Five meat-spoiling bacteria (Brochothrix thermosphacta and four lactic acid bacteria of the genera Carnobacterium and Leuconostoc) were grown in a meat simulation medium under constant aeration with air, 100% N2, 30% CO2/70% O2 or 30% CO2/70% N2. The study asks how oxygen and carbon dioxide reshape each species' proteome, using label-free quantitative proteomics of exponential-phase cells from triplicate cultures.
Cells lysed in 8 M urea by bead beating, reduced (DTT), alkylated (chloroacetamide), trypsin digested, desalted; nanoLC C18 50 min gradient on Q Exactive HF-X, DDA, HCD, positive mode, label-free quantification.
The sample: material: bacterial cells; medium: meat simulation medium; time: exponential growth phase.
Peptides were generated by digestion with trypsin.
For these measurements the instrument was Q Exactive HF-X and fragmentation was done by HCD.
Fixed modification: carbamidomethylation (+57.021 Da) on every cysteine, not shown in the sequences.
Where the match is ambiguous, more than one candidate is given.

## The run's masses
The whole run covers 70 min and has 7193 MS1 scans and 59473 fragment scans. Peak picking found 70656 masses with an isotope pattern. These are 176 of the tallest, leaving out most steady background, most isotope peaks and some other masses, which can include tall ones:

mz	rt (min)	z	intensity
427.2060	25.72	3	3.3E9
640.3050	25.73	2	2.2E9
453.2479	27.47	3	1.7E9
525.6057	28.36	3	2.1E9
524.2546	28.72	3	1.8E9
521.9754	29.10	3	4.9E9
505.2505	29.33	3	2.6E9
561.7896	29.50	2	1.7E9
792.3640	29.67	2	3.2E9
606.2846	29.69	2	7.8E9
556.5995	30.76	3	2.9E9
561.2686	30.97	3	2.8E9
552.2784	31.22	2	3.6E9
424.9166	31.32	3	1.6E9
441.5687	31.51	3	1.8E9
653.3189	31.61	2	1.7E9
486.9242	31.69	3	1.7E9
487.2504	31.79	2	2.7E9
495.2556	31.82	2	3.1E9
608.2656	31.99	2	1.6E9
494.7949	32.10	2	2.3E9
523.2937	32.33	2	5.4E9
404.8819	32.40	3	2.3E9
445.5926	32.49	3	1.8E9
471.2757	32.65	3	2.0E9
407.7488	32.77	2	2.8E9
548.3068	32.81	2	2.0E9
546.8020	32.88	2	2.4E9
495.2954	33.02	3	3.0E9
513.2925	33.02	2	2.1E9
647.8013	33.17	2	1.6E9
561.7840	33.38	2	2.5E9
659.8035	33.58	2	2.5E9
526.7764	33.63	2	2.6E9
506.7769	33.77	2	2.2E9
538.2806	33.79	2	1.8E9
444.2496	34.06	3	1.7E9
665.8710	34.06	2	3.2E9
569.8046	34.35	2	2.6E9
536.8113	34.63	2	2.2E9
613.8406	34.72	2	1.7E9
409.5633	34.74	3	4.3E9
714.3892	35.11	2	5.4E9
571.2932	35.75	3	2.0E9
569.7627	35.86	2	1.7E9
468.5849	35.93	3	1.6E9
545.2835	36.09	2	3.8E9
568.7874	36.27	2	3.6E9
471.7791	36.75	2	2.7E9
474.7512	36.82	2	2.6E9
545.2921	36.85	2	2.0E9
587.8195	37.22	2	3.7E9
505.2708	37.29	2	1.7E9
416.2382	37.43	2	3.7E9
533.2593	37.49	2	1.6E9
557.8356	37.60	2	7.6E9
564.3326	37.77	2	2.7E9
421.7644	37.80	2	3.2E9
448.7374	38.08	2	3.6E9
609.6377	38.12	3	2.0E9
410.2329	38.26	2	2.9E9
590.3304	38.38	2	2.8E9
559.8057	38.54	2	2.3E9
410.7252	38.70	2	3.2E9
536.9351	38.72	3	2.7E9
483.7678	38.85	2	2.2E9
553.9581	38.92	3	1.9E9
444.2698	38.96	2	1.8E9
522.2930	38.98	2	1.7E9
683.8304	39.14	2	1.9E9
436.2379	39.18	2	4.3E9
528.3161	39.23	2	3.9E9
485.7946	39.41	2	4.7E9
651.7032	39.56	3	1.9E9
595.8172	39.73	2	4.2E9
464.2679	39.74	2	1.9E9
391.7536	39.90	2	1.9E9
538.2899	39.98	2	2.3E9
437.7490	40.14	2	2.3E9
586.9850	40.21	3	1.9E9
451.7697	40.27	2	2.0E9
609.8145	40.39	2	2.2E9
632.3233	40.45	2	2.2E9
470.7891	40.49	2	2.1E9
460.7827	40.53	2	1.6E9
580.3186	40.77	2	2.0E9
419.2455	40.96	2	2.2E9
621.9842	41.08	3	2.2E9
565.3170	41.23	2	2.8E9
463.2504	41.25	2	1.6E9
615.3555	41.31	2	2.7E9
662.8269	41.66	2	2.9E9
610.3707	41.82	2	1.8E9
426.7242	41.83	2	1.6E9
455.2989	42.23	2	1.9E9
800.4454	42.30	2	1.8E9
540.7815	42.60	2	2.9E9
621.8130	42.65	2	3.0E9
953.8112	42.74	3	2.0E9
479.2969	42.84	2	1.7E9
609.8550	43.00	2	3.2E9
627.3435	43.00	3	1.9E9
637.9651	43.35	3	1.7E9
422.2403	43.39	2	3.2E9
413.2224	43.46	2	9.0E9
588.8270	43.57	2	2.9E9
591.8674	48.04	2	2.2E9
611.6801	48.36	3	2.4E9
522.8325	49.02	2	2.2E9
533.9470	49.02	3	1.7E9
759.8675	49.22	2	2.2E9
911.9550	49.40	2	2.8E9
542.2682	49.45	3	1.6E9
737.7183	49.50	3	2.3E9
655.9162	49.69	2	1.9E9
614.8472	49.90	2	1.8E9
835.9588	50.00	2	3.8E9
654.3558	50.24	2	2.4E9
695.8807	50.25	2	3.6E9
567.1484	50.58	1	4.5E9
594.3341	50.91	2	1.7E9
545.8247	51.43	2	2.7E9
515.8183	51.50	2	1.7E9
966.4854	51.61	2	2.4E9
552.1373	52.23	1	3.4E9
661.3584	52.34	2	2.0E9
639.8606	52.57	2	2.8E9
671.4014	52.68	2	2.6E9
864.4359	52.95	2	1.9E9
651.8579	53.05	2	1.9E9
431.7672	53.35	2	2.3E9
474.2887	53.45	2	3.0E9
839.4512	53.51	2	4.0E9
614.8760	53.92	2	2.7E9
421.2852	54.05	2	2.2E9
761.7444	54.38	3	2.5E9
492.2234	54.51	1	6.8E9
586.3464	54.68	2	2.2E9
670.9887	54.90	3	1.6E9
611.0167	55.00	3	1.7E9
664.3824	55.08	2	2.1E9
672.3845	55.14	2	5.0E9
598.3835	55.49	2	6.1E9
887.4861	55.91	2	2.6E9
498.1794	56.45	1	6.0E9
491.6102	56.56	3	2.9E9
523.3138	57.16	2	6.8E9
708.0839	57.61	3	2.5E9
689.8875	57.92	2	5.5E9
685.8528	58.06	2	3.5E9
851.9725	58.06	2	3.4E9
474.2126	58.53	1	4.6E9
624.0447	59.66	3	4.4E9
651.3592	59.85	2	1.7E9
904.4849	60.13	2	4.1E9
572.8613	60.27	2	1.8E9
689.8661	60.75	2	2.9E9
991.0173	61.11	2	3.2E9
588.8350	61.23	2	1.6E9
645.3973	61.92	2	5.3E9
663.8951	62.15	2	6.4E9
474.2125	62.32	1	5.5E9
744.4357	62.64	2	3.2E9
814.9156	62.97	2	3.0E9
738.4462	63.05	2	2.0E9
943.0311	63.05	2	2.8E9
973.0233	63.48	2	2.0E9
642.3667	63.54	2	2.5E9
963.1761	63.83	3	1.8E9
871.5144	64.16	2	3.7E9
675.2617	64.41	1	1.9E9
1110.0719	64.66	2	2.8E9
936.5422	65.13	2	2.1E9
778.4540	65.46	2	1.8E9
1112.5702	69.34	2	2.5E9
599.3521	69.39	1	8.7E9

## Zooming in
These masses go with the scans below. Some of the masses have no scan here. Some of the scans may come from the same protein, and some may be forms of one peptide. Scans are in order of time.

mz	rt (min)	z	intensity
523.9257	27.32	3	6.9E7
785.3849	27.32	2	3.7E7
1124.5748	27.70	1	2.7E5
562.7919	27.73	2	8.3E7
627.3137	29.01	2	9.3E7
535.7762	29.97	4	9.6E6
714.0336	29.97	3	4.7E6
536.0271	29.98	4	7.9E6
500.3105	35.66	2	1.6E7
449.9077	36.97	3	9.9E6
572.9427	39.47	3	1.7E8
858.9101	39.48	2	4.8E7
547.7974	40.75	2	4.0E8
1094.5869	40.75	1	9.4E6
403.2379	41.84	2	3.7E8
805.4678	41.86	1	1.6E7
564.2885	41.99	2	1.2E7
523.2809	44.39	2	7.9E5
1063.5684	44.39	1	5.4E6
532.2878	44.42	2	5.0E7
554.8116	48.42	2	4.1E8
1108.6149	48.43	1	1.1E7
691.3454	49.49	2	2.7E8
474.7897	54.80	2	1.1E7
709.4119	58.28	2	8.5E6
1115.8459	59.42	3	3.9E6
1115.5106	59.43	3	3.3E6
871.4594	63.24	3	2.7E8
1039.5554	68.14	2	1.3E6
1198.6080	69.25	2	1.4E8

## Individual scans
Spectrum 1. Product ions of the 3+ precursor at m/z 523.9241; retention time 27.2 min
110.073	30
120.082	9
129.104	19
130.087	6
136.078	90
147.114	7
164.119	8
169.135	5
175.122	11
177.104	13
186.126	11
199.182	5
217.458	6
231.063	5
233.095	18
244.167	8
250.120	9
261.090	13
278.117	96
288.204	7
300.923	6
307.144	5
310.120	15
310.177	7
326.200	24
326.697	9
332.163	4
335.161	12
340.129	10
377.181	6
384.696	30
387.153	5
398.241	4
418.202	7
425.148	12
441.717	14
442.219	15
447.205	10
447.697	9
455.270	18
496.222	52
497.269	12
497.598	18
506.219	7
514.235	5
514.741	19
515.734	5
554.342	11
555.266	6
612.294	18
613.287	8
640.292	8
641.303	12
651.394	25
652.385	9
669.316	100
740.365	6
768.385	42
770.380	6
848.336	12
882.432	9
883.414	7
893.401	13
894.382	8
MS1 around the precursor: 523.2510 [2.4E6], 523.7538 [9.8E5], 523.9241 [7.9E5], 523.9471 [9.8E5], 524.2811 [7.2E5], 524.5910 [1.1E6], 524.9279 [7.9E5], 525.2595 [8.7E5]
Fragment ions: 129.10: y1-H2O, 130.09: y1-NH3, 147.11: y1, 231.06: b2, 244.17: y2, 326.20: y7(2+), 398.24: y4, 455.27: y5, 554.34: y6, 651.39: y7, 848.34: b8
Top hit: DDSKASEDAPVGPGPK
Est. probability: 90%

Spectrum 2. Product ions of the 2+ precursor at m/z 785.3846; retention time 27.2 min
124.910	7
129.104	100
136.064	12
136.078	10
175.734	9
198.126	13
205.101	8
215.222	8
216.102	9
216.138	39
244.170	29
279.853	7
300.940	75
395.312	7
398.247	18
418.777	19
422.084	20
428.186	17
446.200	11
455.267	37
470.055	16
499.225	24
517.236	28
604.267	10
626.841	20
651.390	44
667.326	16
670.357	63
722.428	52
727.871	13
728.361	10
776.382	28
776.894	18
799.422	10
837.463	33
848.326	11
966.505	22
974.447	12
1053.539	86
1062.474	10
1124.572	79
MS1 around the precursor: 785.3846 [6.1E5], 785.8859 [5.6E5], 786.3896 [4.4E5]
Same neutral mass as scan 1, at another charge and at about the same time. Shared peaks include that scan's y2, y4, y5 and y7.
Fragment ions: 129.10: y1-H2O, 198.13: internal SK-H2O, 216.14: internal SK, 244.17: y2, 398.25: y4, 428.19: b4-H2O, 446.20: b4, 455.27: y5, 499.23: b5-H2O, 517.24: b5, 604.27: b6, 626.84: y13(2+), 651.39: y7, 670.36: y14(2+), 722.43: y8, 727.87: y15(2+), 776.38: precursor-H2O(2+), 837.46: y9, 966.51: y10, 1053.54: y11, 1124.57: y12
Top hit: DDSKASEDAPVGPGPK
Est. probability: 99%

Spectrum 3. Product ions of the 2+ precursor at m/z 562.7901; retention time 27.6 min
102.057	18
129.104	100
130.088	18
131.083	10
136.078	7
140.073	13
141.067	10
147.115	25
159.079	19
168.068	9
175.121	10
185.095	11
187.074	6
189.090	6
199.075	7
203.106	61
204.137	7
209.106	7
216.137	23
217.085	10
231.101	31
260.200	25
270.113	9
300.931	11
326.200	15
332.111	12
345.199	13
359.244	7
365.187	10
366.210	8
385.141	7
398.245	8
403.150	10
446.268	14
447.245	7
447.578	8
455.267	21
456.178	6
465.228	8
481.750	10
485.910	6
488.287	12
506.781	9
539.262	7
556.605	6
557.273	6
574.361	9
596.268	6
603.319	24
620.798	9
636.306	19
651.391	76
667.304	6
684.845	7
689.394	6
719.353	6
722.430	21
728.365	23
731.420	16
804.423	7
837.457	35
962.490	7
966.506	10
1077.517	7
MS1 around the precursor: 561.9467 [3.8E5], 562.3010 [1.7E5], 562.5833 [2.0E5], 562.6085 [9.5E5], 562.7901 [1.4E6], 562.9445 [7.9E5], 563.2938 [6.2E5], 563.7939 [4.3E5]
Relative to scan 1, the neutral mass is about 445.18 Da lighter. Recurring here: that scan's y1, y4, y5, y7 and y7(2+). Shifted by that mass: scan 1's b8 to 403.15 (b4 here).
Fragment ions: 102.06: imm E, 129.10: y1-H2O, 130.09: y1-NH3, 131.08: a2, 141.07: b2-H2O, 147.12: y1, 159.08: b2, 270.11: b3-H2O, 326.20: y7(2+), 332.11: internal SED, 385.14: b4-H2O, 398.25: y4, 403.15: b4, 455.27: y5, 456.18: b5-H2O, 651.39: y7, 722.43: y8, 837.46: y9, 966.51: y10
Top hit: ASEDAPVGPGPK
Est. probability: 99%

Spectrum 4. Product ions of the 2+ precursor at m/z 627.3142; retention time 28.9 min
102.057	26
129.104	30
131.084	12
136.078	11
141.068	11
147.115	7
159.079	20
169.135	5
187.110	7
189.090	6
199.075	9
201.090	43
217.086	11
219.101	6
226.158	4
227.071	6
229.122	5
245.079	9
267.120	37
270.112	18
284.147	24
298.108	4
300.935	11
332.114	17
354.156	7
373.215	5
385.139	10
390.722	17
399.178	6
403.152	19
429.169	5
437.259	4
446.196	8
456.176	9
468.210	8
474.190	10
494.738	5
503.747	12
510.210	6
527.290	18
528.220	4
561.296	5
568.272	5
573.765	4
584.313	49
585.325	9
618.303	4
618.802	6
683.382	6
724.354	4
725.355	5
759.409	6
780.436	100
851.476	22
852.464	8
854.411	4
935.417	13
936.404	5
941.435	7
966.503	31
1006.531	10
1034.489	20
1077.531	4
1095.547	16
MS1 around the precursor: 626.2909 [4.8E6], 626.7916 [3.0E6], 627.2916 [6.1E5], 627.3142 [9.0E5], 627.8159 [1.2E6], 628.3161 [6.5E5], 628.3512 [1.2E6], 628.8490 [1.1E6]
Relative to scan 3, the neutral mass is about 129.05 Da heavier. Shared peaks include scan 3's b2 and b4. Shifted by that mass, divided by the ion's charge: scan 3's y4 to 527.29 (y5 here), y5 to 584.31 (y6 here), y7 to 780.44 (y8 here), y7(2+) to 390.72 (y8(2+) here), y8 to 851.48 (y9 here).
Fragment ions: 102.06: imm E, 131.08: a2, 141.07: b2-H2O, 159.08: b2, 189.09: internal SE-CO, 199.08: internal SE-H2O, 217.09: internal SE, 226.16: internal PK, 227.07: internal ED-H2O, 245.08: internal ED, 270.11: b3-H2O, 284.15: y6-NH3(2+), 332.11: internal SED, 373.22: y3, 385.14: b4-H2O, 390.72: y8(2+), 403.15: b4, 446.20: a5, 456.18: b5-H2O, 474.19: b5, 527.29: y5, 584.31: y6, 618.30: precursor-H2O(2+), 618.80: precursor-NH3(2+), 683.38: y7, 780.44: y8, 851.48: y9, 966.50: y10, 1077.53: y11-H2O, 1095.55: y11
Top hit: ASEDAPVGPGPKE
Est. probability: 99%

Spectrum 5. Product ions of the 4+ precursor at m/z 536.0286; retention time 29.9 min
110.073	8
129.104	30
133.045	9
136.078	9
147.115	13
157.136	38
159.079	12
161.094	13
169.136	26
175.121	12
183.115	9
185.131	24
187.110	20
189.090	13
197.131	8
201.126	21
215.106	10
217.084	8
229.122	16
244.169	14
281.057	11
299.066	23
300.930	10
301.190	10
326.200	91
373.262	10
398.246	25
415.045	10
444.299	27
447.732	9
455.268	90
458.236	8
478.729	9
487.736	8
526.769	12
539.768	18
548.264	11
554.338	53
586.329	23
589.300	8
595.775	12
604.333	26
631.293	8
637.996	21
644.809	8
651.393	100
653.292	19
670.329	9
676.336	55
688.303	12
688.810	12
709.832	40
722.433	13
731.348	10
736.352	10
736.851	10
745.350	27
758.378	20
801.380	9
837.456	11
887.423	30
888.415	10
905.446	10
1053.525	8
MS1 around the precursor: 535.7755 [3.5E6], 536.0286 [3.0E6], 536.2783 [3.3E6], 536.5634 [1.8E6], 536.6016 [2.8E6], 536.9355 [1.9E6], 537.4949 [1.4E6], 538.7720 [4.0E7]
Fragment ions: 129.10: y1-H2O, 147.12: y1, 159.08: internal AS, 169.14: internal PV-CO, 187.11: internal SV, 189.09: internal SE-CO, 197.13: internal PV, 201.13: a2, 217.08: internal SE, 229.12: b2, 244.17: y2, 301.19: y3, 326.20: y7(2+), 398.25: y4, 455.27: y5, 554.34: y6, 638.00: y19(3+), 651.39: y7, 676.34: y20(3+), 709.83: b13(2+), 722.43: y8, 736.35: b14-H2O(2+), 736.85: b14-H2O(2+) isotope, 745.35: b14(2+), 801.38: b7, 837.46: y9, 888.42: b8, 1053.53: y11
Top hit: IDSVRDDSKASEDAPVGPGPK isolated at M+1
Est. probability: 99%

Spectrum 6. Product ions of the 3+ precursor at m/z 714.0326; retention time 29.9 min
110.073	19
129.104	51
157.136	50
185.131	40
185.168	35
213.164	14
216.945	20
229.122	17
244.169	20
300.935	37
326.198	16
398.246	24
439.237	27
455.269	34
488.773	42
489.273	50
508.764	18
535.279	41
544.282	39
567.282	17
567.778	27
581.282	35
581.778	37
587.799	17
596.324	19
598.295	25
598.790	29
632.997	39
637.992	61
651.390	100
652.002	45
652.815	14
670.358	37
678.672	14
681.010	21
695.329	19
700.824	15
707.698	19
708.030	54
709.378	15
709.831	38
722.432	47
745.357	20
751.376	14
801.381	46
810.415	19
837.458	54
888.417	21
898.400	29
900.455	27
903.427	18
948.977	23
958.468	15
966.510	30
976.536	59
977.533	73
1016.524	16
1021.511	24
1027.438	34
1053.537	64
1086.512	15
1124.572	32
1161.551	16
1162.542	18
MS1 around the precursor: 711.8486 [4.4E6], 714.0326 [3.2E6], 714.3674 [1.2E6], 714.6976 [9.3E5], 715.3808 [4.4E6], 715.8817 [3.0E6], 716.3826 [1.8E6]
Compared with scan 2, the neutral mass is about 570.32 Da heavier. Recurring here: that scan's y5, y7, y8, y9, y10, y11, y12 and y14(2+). Moved by the same mass: that scan's b4 to 1016.52 (b9 here).
Fragment ions: 129.10: y1-H2O, 229.12: b2, 244.17: y2, 326.20: y7(2+), 398.25: y4, 455.27: y5, 508.76: b9(2+), 535.28: b10-H2O(2+), 544.28: b10(2+), 587.80: b11(2+), 637.99: y19(3+), 651.39: y7, 670.36: y14(2+), 700.82: b13-H2O(2+), 708.03: precursor-H2O(3+), 709.83: b13(2+), 722.43: y8, 745.36: b14(2+), 801.38: b7, 837.46: y9, 888.42: b8, 948.98: b19(2+), 966.51: y10, 1016.52: b9, 1053.54: y11, 1124.57: y12
Top hit: IDSVRDDSKASEDAPVGPGPK
Est. probability: 99%

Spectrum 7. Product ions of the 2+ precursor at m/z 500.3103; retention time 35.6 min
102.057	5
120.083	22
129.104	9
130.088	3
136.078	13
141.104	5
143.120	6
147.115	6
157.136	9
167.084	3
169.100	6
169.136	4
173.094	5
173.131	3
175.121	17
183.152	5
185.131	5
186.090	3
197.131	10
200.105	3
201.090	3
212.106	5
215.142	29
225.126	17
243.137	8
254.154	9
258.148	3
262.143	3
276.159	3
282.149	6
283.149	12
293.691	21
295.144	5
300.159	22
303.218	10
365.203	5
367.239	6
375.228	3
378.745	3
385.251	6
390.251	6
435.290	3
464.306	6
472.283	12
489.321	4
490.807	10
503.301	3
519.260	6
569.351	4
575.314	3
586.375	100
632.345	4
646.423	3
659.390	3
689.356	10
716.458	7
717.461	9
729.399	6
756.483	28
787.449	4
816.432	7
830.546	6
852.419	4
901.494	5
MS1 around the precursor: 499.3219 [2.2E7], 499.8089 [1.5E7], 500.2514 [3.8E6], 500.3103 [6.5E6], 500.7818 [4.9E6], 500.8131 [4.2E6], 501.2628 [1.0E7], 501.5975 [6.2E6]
Fragment ions: 102.06: a1, 169.14: internal PV-CO, 175.12: y1, 197.13: internal PV, 215.14: a2, 225.13: b2-H2O, 243.14: b2, 282.15: b3-H2O, 293.69: y5(2+), 300.16: b3, 303.22: y2, 367.24: internal GLPV, 378.75: y7(2+), 390.25: y3, 435.29: y8(2+), 489.32: y4, 490.81: precursor-H2O(2+), 569.35: y5-NH3, 586.38: y5, 756.48: y7
Top hit: ELGLPVSKR isolated at M+1
Est. probability: 99%

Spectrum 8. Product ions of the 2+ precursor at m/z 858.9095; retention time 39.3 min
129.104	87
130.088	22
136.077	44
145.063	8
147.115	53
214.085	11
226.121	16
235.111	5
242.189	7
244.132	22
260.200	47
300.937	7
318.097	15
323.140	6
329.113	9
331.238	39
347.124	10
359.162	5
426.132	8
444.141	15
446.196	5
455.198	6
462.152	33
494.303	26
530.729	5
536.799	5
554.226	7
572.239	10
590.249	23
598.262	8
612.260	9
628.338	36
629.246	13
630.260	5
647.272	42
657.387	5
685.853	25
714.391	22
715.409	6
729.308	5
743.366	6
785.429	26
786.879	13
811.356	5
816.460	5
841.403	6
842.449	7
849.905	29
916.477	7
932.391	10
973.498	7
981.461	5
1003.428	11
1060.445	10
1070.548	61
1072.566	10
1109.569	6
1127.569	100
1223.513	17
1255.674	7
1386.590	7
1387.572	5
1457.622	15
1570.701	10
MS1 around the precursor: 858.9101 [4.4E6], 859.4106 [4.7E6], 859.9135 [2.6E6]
Fragment ions: 129.10: y1-H2O, 130.09: y1-NH3, 136.08: imm Y, 145.06: b2, 147.12: y1, 214.09: b3-H2O, 235.11: internal YA, 242.19: y2-H2O, 244.13: internal DK, 260.20: y2, 318.10: internal SDD, 329.11: b4-H2O, 331.24: y3, 347.12: b4, 359.16: internal DDK, 444.14: b5-H2O, 446.20: internal SDDK, 455.20: internal AGYY, 462.15: b5, 494.30: y4, 530.73: b12(2+), 572.24: b6-H2O, 590.25: b6, 612.26: b13(2+), 628.34: y12(2+), 647.27: b7, 685.85: y13(2+), 714.39: y6, 729.31: b15(2+), 743.37: y14(2+), 785.43: y7, 786.88: y15(2+), 849.91: precursor-H2O(2+), 916.48: y8, 932.39: b10, 973.50: y9, 1003.43: b11, 1060.45: b12, 1070.55: y10, 1127.57: y11, 1223.51: b13, 1255.67: y12, 1386.59: b14, 1457.62: b15, 1570.70: b16
Top hit: GSSDDKGPGMAGYYALK
Est. probability: 99%

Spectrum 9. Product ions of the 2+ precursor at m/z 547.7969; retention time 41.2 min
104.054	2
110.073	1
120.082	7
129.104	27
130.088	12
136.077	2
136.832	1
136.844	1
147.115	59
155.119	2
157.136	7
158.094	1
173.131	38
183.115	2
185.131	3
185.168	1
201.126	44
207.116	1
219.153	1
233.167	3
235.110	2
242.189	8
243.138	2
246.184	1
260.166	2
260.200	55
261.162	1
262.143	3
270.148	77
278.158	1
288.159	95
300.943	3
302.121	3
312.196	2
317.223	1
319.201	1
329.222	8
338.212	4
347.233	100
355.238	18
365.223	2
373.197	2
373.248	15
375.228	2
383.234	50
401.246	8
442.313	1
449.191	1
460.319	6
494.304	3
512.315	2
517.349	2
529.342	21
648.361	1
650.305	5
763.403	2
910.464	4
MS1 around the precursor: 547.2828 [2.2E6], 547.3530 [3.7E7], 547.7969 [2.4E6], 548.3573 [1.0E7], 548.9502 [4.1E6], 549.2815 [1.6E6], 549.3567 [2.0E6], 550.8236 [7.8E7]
Fragment ions: 120.08: imm F, 129.10: y1-H2O, 130.09: y1-NH3, 147.12: y1, 157.14: a2, 185.13: b2, 319.20: y3, 373.20: y7-H2O(2+), 650.31: y6, 910.46: y8
Top hit: AIFISEDATK
Est. probability: 90%

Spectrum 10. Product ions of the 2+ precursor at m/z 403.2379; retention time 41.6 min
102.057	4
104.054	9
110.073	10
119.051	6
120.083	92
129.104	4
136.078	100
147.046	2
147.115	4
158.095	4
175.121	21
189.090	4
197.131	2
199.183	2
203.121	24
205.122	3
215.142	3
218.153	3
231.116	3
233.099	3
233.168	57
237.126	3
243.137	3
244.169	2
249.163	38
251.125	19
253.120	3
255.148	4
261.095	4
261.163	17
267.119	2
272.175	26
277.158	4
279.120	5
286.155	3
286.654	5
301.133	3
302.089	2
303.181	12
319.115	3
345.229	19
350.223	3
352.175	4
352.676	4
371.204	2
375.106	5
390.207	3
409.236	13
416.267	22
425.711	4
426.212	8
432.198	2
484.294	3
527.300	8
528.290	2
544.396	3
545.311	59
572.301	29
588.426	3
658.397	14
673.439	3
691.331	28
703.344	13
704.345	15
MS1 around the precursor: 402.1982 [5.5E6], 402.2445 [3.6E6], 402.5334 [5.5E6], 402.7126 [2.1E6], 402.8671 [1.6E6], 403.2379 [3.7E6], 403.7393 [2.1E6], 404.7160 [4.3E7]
Fragment ions: 102.06: imm E, 120.08: imm F, 158.10: y1-NH3, 175.12: y1, 233.17: a2, 261.16: b2, 286.16: y3-NH3, 303.18: y3, 390.21: b3, 416.27: y4, 527.30: y5-H2O, 528.29: y5-NH3, 545.31: y5, 658.40: y6
Top hit: FLEIGAR
Est. probability: 99%

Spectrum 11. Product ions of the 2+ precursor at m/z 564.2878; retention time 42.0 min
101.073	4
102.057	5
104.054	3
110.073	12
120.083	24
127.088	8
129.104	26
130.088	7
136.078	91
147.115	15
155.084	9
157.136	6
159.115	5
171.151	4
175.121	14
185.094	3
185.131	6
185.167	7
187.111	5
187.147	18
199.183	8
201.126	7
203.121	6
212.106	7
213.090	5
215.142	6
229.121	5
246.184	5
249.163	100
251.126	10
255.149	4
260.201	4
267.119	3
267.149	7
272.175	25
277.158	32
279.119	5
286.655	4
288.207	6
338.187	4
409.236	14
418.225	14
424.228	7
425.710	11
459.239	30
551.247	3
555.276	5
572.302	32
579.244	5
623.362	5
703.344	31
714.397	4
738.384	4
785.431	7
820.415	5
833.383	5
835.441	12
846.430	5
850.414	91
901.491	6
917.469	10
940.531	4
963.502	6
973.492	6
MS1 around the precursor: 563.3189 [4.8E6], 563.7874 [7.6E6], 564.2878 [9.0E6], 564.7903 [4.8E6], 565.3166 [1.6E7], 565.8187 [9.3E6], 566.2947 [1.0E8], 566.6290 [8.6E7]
Fragment ions: 104.05: imm M, 110.07: imm H, 120.08: imm F, 136.08: imm Y, 175.12: y1, 249.16: a2, 251.13: internal FM-CO, 255.15: y2-NH3, 272.18: y2, 277.16: b2, 279.12: internal FM, 286.66: y4(2+), 409.24: y3, 424.23: b3, 425.71: y6(2+), 555.28: precursor-NH3(2+), 572.30: y4, 579.24: internal FMYH, 703.34: y5, 833.38: y6-NH3, 850.41: y6, 963.50: y7
Top hit: YIFMYHPR isolated at M+1
Est. probability: 90%
Likely also present: GPGMAGYYALK [z=2] - 147.12: y1, 155.08: b2, 212.11: b3, 260.20: y2, 714.40: y6, 785.43: y7, 973.49: y9

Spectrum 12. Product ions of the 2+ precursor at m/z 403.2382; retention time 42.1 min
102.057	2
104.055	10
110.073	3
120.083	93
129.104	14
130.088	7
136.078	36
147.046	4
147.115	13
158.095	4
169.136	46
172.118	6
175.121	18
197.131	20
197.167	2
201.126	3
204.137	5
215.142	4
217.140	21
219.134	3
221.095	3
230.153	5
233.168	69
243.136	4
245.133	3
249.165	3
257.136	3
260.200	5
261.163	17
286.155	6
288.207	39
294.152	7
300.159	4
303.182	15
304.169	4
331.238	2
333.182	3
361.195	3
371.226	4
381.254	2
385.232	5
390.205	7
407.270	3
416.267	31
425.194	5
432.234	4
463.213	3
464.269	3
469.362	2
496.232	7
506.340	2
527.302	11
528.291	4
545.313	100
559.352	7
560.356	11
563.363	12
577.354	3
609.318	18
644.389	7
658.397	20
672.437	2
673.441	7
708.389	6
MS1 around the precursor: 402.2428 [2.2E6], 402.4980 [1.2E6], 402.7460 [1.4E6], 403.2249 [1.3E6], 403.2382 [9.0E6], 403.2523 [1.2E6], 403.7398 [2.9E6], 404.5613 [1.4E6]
Same precursor as scan 10 and at about the same time. Shared peaks include scan 10's b2, b3, y1, y3, y4, y5 and y6.
Fragment ions: 102.06: imm E, 120.08: imm F, 158.10: y1-NH3, 175.12: y1, 215.14: internal LE-CO, 233.17: a2, 243.14: internal LE, 261.16: b2, 286.16: y3-NH3, 300.16: internal EIG, 303.18: y3, 390.21: b3, 416.27: y4, 527.30: y5-H2O, 545.31: y5, 658.40: y6
Top hit: FLEIGAR
Est. probability: 99%

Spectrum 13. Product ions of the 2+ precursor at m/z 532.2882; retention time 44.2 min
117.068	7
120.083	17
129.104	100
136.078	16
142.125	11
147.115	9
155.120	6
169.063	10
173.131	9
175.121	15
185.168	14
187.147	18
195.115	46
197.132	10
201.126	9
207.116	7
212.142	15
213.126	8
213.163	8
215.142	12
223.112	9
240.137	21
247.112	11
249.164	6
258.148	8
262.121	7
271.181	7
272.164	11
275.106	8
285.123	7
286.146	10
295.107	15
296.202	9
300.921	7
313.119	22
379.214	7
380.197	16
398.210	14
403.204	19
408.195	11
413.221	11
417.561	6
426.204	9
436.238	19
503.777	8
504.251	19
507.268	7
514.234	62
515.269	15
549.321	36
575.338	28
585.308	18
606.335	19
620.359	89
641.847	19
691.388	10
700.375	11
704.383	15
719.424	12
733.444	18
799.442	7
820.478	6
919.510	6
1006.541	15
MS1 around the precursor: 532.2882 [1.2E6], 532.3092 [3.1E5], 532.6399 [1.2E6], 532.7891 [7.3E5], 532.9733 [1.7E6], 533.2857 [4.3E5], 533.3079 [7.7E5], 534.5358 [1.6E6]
Fragment ions: 120.08: imm F, 169.06: b2-H2O, 175.12: y1, 240.14: internal GSI-H2O, 258.15: internal GSI, 272.16: internal SIA, 313.12: b4-H2O, 426.20: b5-H2O, 436.24: y3, 549.32: y4, 620.36: y5, 733.44: y6, 820.48: y7
Top hit: EGGSIALNFR
Est. probability: 99%

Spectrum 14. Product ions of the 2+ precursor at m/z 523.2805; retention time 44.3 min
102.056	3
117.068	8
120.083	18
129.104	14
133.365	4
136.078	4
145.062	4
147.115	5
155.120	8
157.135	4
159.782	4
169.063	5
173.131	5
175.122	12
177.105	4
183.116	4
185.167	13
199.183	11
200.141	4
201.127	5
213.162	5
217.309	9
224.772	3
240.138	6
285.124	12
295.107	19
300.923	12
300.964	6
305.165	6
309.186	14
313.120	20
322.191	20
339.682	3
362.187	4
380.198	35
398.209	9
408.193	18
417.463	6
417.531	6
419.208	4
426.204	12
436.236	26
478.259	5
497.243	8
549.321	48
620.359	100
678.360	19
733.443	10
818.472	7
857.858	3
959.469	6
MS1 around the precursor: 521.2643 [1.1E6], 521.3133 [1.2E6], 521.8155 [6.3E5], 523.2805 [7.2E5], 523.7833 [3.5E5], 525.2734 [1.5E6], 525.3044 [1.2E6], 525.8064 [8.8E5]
Relative to scan 13, the neutral mass is about 18.02 Da lighter. Shared peaks include that scan's y1, y3, y4, y5 and y6.
Fragment ions: 102.06: imm E, 117.07: internal GS-CO, 120.08: imm F, 145.06: internal GS, 169.06: b2, 173.13: internal SI-CO, 175.12: y1, 183.12: internal SI-H2O, 201.13: internal SI, 285.12: a4, 295.11: b4-H2O, 305.17: y2-NH3, 313.12: b4, 322.19: y2, 398.21: a5, 408.19: b5-H2O, 419.21: y3-NH3, 426.20: b5, 436.24: y3, 497.24: b6, 549.32: y4, 620.36: y5, 733.44: y6
Top hit: (-18.01)-EGGSIALNFR
Est. probability: 75%

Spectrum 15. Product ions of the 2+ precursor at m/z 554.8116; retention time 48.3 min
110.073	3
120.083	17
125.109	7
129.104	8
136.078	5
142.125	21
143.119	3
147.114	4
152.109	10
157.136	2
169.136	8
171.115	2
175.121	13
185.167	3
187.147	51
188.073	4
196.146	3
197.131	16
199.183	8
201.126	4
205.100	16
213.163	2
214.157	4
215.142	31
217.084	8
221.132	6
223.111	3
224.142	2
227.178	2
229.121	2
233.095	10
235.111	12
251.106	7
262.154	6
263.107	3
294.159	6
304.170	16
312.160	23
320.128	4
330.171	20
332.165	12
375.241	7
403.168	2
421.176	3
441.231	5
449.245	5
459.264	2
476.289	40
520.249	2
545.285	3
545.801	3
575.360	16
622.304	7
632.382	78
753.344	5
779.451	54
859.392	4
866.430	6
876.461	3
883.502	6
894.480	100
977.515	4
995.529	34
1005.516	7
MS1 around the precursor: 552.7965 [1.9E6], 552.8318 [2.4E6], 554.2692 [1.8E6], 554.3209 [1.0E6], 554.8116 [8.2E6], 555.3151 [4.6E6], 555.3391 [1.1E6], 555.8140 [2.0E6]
Fragment ions: 120.08: imm F, 175.12: y1, 187.15: a2, 197.13: b2-H2O, 201.13: internal VT, 205.10: internal FG, 215.14: b2, 217.08: internal TD, 235.11: internal DF-CO, 262.15: y2, 263.11: internal DF, 304.17: internal FGV, 312.16: b3-H2O, 320.13: internal DFG, 330.17: b3, 375.24: y3, 421.18: internal TDFG, 459.26: y4-NH3, 476.29: y4, 545.80: precursor-H2O(2+), 575.36: y5, 632.38: y6, 779.45: y7, 894.48: y8, 977.52: y9-H2O, 995.53: y9
Top hit: LTDFGVTLSR
Est. probability: 99%

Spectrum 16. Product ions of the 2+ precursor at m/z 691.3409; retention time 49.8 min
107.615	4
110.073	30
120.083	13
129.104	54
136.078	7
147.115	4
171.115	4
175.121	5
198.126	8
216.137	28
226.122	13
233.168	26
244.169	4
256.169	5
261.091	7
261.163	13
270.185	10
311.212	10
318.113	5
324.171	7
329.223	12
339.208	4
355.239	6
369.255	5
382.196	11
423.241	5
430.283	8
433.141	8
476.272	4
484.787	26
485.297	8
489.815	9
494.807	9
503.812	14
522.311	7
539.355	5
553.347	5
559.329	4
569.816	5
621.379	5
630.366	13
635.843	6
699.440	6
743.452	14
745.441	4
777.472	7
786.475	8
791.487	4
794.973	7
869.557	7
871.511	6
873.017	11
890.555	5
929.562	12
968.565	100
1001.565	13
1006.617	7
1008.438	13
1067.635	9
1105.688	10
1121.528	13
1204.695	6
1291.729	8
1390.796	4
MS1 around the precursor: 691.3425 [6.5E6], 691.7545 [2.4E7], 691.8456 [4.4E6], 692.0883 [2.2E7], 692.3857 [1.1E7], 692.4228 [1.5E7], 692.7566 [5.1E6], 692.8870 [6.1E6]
Fragment ions: 120.08: imm F, 147.12: y1, 233.17: a2, 261.16: b2, 1008.44: y9, 1121.53: y10
Top hit: FIIGTDEESGWK
Est. probability: 90%

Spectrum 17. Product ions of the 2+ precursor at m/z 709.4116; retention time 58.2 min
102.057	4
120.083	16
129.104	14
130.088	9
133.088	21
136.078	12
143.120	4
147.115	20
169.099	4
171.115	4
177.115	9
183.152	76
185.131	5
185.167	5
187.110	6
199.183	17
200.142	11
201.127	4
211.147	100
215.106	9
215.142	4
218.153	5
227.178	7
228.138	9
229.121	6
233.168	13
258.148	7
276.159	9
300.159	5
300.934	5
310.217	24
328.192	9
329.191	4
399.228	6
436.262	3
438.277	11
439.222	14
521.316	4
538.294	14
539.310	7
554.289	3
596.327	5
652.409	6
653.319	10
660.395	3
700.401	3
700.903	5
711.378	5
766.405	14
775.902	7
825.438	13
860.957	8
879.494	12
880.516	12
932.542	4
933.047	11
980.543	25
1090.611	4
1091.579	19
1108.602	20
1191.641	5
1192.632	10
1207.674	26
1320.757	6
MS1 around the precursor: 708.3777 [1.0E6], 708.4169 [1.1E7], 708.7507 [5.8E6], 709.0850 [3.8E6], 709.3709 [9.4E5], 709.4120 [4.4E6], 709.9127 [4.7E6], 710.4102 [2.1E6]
Fragment ions: 102.06: imm E, 129.10: y1-H2O, 130.09: y1-NH3, 136.08: imm Y, 147.12: y1, 183.15: a2, 187.11: internal DV-CO, 199.18: internal LL-CO, 200.14: internal VQ-CO, 201.13: internal LD-CO, 211.15: b2, 215.11: internal DV, 215.14: internal TL, 227.18: internal LL, 228.14: internal VQ, 229.12: internal LD, 258.15: y2-H2O, 276.16: y2, 310.22: b3, 328.19: internal LDV, 438.28: b4, 439.22: y3, 521.32: b5-H2O, 538.29: y4, 652.41: b6, 653.32: y5, 700.40: precursor-H2O(2+), 700.90: precursor-NH3(2+), 766.41: y6, 879.49: y7, 880.52: b8, 980.54: y8, 1091.58: y9-NH3, 1108.60: y9, 1207.67: y10, 1320.76: y11
Top hit: PLVQTLLDVYEK
Est. probability: 99%

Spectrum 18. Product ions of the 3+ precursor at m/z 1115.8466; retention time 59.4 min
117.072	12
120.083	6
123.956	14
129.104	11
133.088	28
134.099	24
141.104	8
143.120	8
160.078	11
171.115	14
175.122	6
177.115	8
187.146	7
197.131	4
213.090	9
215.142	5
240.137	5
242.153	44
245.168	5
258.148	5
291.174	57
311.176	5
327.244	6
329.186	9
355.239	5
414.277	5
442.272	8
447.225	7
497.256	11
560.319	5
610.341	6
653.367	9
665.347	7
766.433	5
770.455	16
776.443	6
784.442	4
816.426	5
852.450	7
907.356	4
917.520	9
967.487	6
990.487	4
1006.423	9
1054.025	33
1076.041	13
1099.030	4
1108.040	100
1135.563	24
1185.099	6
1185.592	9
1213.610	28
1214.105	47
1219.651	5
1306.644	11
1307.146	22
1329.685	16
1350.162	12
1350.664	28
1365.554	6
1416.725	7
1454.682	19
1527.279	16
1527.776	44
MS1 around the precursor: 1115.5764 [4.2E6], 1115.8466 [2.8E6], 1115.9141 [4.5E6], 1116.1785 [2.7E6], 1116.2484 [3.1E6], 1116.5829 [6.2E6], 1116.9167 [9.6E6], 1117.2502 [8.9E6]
Fragment ions: 120.08: imm F, 129.10: y1-H2O, 258.15: y2-H2O, 447.23: y4, 665.35: y12(2+), 770.46: y7, 907.36: b7, 917.52: y8, 990.49: y18(2+), 1006.42: b8, 1329.69: y12, 1365.55: b11, 1416.73: y13
Top hit: CM(+15.99)DHYLAVEETPDFGFSPDAEFPIINGEK isolated at M+1
Est. probability: 85%
Could also be: CMDH(+15.99)YLAVEETPDFGFSPDAEFPIINGEK isolated at M+1 - 5%
These differ only in where the modification sits.

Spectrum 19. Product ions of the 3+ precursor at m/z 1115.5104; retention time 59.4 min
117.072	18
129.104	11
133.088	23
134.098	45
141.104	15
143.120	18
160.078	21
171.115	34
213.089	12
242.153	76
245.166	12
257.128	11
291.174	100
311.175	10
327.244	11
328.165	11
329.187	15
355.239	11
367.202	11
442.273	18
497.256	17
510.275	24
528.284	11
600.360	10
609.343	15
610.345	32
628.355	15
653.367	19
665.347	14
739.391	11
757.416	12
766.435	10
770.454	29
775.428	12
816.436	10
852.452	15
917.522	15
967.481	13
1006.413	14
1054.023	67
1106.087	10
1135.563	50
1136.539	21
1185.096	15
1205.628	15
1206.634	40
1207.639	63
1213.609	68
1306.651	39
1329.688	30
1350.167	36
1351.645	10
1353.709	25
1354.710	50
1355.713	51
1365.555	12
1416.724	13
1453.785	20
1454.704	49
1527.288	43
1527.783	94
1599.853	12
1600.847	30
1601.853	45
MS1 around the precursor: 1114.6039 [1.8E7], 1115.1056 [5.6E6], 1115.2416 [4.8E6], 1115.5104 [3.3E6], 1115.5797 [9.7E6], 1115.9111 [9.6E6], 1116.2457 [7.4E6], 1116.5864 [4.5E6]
Fragment ions: 129.10: y1-H2O, 665.35: y12(2+), 770.45: y7, 917.52: y8, 1006.41: b8, 1329.69: y12, 1365.56: b11, 1416.72: y13
Top hit: CM(+15.99)DHYLAVEETPDFGFSPDAEFPIINGEK
Est. probability: 60%

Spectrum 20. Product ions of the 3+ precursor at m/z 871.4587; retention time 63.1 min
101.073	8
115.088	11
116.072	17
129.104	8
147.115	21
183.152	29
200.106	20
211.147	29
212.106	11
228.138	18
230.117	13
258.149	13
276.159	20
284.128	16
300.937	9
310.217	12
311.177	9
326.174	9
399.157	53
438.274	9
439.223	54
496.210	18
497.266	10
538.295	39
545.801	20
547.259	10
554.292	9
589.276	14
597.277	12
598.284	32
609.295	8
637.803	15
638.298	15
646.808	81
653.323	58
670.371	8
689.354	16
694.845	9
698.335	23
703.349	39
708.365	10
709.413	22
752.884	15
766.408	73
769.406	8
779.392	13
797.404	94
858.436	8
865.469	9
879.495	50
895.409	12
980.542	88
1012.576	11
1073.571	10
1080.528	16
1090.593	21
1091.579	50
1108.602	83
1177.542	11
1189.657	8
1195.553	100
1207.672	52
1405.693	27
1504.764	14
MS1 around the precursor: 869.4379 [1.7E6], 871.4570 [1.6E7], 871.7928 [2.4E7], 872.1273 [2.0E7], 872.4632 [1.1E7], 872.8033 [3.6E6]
Relative to scan 17, the neutral mass is about 1194.55 Da heavier. Recurring here: scan 17's y3, y4, y5, y6, y7, y8, y9 and y10. Shifted by that mass: scan 17's b2 to 1405.69 (b13 here), b3 to 1504.76 (b14 here).
Fragment ions: 101.07: imm Q, 129.10: y1-H2O, 147.12: y1, 183.15: internal PL-CO, 200.11: b2, 211.15: internal PL, 212.11: internal QT-H2O, 228.14: internal VQ, 230.12: internal QT, 258.15: y2-H2O, 276.16: y2, 284.13: b3-NH3, 310.22: internal PLV, 326.17: internal DPL, 399.16: internal PADD, 438.27: internal PLVQ, 439.22: y3, 496.21: internal PADDP, 538.30: y4, 545.80: y9-H2O(2+), 589.28: b11-H2O(2+), 598.28: b11(2+), 609.30: internal PADDPL, 637.80: b12-H2O(2+), 638.30: b12-NH3(2+), 646.81: b12(2+), 653.32: y5, 698.34: b6, 703.35: b13(2+), 709.41: y12(2+), 752.88: b14(2+), 766.41: y6, 769.41: a7, 779.39: b7-H2O, 797.40: b7, 858.44: b16-H2O(2+), 879.50: y7, 980.54: y8, 1080.53: b10, 1090.59: y9-H2O, 1091.58: y9-NH3, 1108.60: y9, 1177.54: b11-H2O, 1189.66: y10-H2O, 1195.55: b11, 1207.67: y10, 1405.69: b13, 1504.76: b14
Top hit: AQTPHYVPADDPLVQTLLDVYEK
Est. probability: 99%

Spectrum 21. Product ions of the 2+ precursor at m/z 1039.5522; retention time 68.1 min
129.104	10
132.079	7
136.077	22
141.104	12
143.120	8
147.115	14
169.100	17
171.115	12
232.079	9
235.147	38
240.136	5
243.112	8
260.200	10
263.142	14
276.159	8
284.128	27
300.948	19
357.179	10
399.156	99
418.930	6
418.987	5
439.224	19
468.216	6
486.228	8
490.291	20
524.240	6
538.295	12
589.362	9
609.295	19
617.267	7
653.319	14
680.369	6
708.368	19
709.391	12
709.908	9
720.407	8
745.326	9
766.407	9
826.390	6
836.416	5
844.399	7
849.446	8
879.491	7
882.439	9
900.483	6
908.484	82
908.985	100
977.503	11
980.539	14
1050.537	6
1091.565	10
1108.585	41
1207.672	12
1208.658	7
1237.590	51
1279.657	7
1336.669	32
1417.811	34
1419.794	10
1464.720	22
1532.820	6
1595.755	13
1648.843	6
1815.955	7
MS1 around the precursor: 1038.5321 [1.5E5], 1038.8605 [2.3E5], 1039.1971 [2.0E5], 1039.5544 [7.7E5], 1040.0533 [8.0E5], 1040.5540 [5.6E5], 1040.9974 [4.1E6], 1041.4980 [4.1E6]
Against scan 20, the neutral mass is about 534.26 Da lighter. Shared peaks include scan 20's y2, y3, y4, y5, y6, y7, y8 and y10. Shifted by that mass: scan 20's b7 to 263.14 (b2 here).
Fragment ions: 129.10: y1-H2O, 136.08: imm Y, 147.12: y1, 235.15: a2, 263.14: b2, 276.16: y2, 284.13: internal PAD, 399.16: internal PADD, 439.22: y3, 538.30: y4, 609.30: internal PADDPL, 653.32: y5, 766.41: y6, 879.49: y7, 908.48: y16(2+), 908.99: y16(2+) isotope, 980.54: y8, 1091.57: y9-NH3, 1207.67: y10, 1417.81: y12, 1815.96: y16
Top hit: YVPADDPLVQTLLDVYEK
Est. probability: 99%

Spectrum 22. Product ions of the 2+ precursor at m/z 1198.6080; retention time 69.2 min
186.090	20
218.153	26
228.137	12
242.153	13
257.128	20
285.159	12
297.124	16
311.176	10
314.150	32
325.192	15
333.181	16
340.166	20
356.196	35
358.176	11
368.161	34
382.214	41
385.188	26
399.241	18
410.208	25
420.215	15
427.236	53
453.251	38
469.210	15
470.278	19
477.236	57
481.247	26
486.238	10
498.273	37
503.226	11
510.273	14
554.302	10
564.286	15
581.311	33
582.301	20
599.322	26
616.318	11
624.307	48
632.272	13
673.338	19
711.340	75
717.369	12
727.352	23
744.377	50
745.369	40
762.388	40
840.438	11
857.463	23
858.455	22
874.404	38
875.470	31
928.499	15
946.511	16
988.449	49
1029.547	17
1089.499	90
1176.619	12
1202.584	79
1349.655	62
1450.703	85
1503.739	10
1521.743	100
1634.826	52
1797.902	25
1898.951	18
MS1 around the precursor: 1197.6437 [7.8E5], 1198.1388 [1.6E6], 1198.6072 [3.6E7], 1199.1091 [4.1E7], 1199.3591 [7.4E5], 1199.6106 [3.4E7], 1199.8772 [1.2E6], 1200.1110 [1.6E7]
Fragment ions: 186.09: internal NA, 218.15: y2, 228.14: internal IN, 242.15: b3, 257.13: internal NAA, 285.16: internal GIN, 333.18: y3, 356.20: b4, 358.18: internal NAAT, 399.24: a5, 410.21: b5-NH3, 420.22: y4, 427.24: b5, 470.28: a6, 477.24: y5, 481.25: b6-NH3, 498.27: b6, 581.31: b7-H2O, 582.30: b7-NH3, 599.32: b7, 624.31: y6, 711.34: y7, 744.38: b8-H2O, 762.39: b8, 857.46: b9-H2O, 858.46: b9-NH3, 874.40: y8, 875.47: b9, 928.50: b10-H2O, 946.51: b10, 988.45: y9, 1029.55: b11-H2O, 1089.50: y10, 1176.62: b12-H2O, 1202.58: y11, 1349.66: y12, 1450.70: y13, 1503.74: y14-H2O, 1521.74: y14, 1634.83: y15, 1797.90: y16, 1898.95: y17
Top hit: AGINAATYLATFLTNYSFGSDAK
Est. probability: 99%

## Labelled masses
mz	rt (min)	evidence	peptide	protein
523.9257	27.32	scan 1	DDSKASEDAPVGPGPK	Dipeptidase PepV (A0A2R8A2F6)
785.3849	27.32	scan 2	DDSKASEDAPVGPGPK	Dipeptidase PepV (A0A2R8A2F6)
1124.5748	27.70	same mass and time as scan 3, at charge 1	ASEDAPVGPGPK	Dipeptidase PepV (A0A2R8A2F6)
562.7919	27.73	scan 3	ASEDAPVGPGPK	Dipeptidase PepV (A0A2R8A2F6)
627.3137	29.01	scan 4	ASEDAPVGPGPKE	Dipeptidase PepV (A0A2R8A2F6)
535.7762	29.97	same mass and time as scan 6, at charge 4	IDSVRDDSKASEDAPVGPGPK	Dipeptidase PepV (A0A2R8A2F6)
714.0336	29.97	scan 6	IDSVRDDSKASEDAPVGPGPK	Dipeptidase PepV (A0A2R8A2F6)
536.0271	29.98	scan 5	IDSVRDDSKASEDAPVGPGPK isolated at M+1	Dipeptidase PepV (A0A2R8A2F6)
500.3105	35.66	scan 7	ELGLPVSKR isolated at M+1	Dipeptidase PepV (A0A2R8A2F6)
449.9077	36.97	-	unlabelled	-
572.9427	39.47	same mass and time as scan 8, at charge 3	GSSDDKGPGMAGYYALK	Dipeptidase PepV (A0A2R8A2F6)
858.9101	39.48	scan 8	GSSDDKGPGMAGYYALK	Dipeptidase PepV (A0A2R8A2F6)
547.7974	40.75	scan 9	AIFISEDATK	Dipeptidase PepV (A0A2R8A2F6)
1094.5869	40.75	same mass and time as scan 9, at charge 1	AIFISEDATK	Dipeptidase PepV (A0A2R8A2F6)
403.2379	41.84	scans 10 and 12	FLEIGAR	Dipeptidase PepV (A0A2R8A2F6)
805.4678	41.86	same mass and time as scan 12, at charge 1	FLEIGAR	Dipeptidase PepV (A0A2R8A2F6)
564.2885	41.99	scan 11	YIFMYHPR isolated at M+1	arcA
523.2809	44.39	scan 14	(-18.01)-EGGSIALNFR (uncertain)	Dipeptidase PepV (A0A2R8A2F6), if the peptide is right
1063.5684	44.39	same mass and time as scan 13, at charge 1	EGGSIALNFR	Dipeptidase PepV (A0A2R8A2F6)
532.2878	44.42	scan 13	EGGSIALNFR	Dipeptidase PepV (A0A2R8A2F6)
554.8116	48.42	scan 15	LTDFGVTLSR	Dipeptidase PepV (A0A2R8A2F6)
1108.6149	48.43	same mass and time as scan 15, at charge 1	LTDFGVTLSR	Dipeptidase PepV (A0A2R8A2F6)
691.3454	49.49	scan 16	FIIGTDEESGWK	Dipeptidase PepV (A0A2R8A2F6)
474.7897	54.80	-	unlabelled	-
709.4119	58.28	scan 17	PLVQTLLDVYEK	Dipeptidase PepV (A0A2R8A2F6)
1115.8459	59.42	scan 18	CM(+15.99)DHYLAVEETPDFGFSPDAEFPIINGEK isolated at M+1 (site uncertain)	Dipeptidase PepV (A0A2R8A2F6)
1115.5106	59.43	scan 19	CM(+15.99)DHYLAVEETPDFGFSPDAEFPIINGEK (uncertain)	Dipeptidase PepV (A0A2R8A2F6), if the peptide is right
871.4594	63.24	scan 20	AQTPHYVPADDPLVQTLLDVYEK	Dipeptidase PepV (A0A2R8A2F6)
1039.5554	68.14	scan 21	YVPADDPLVQTLLDVYEK	Dipeptidase PepV (A0A2R8A2F6)
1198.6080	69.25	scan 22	AGINAATYLATFLTNYSFGSDAK	Dipeptidase PepV (A0A2R8A2F6)

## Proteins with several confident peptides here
- Scans 1, 2, 3, 4, 5, 6, 7, 8, 9, 10, 12, 13, 15, 16, 17, 18, 20, 21 and 22: 16 peptides of Dipeptidase PepV (CKN69_13110, A0A2R8A2F6). These scans cover residues 26-47, 52-58, 115-131, 135-143, 146-186, 224-233, 274-296, 340-349, 367-376 and 379-401 of its 469 residues. Scans 14 and 19 may belong here too.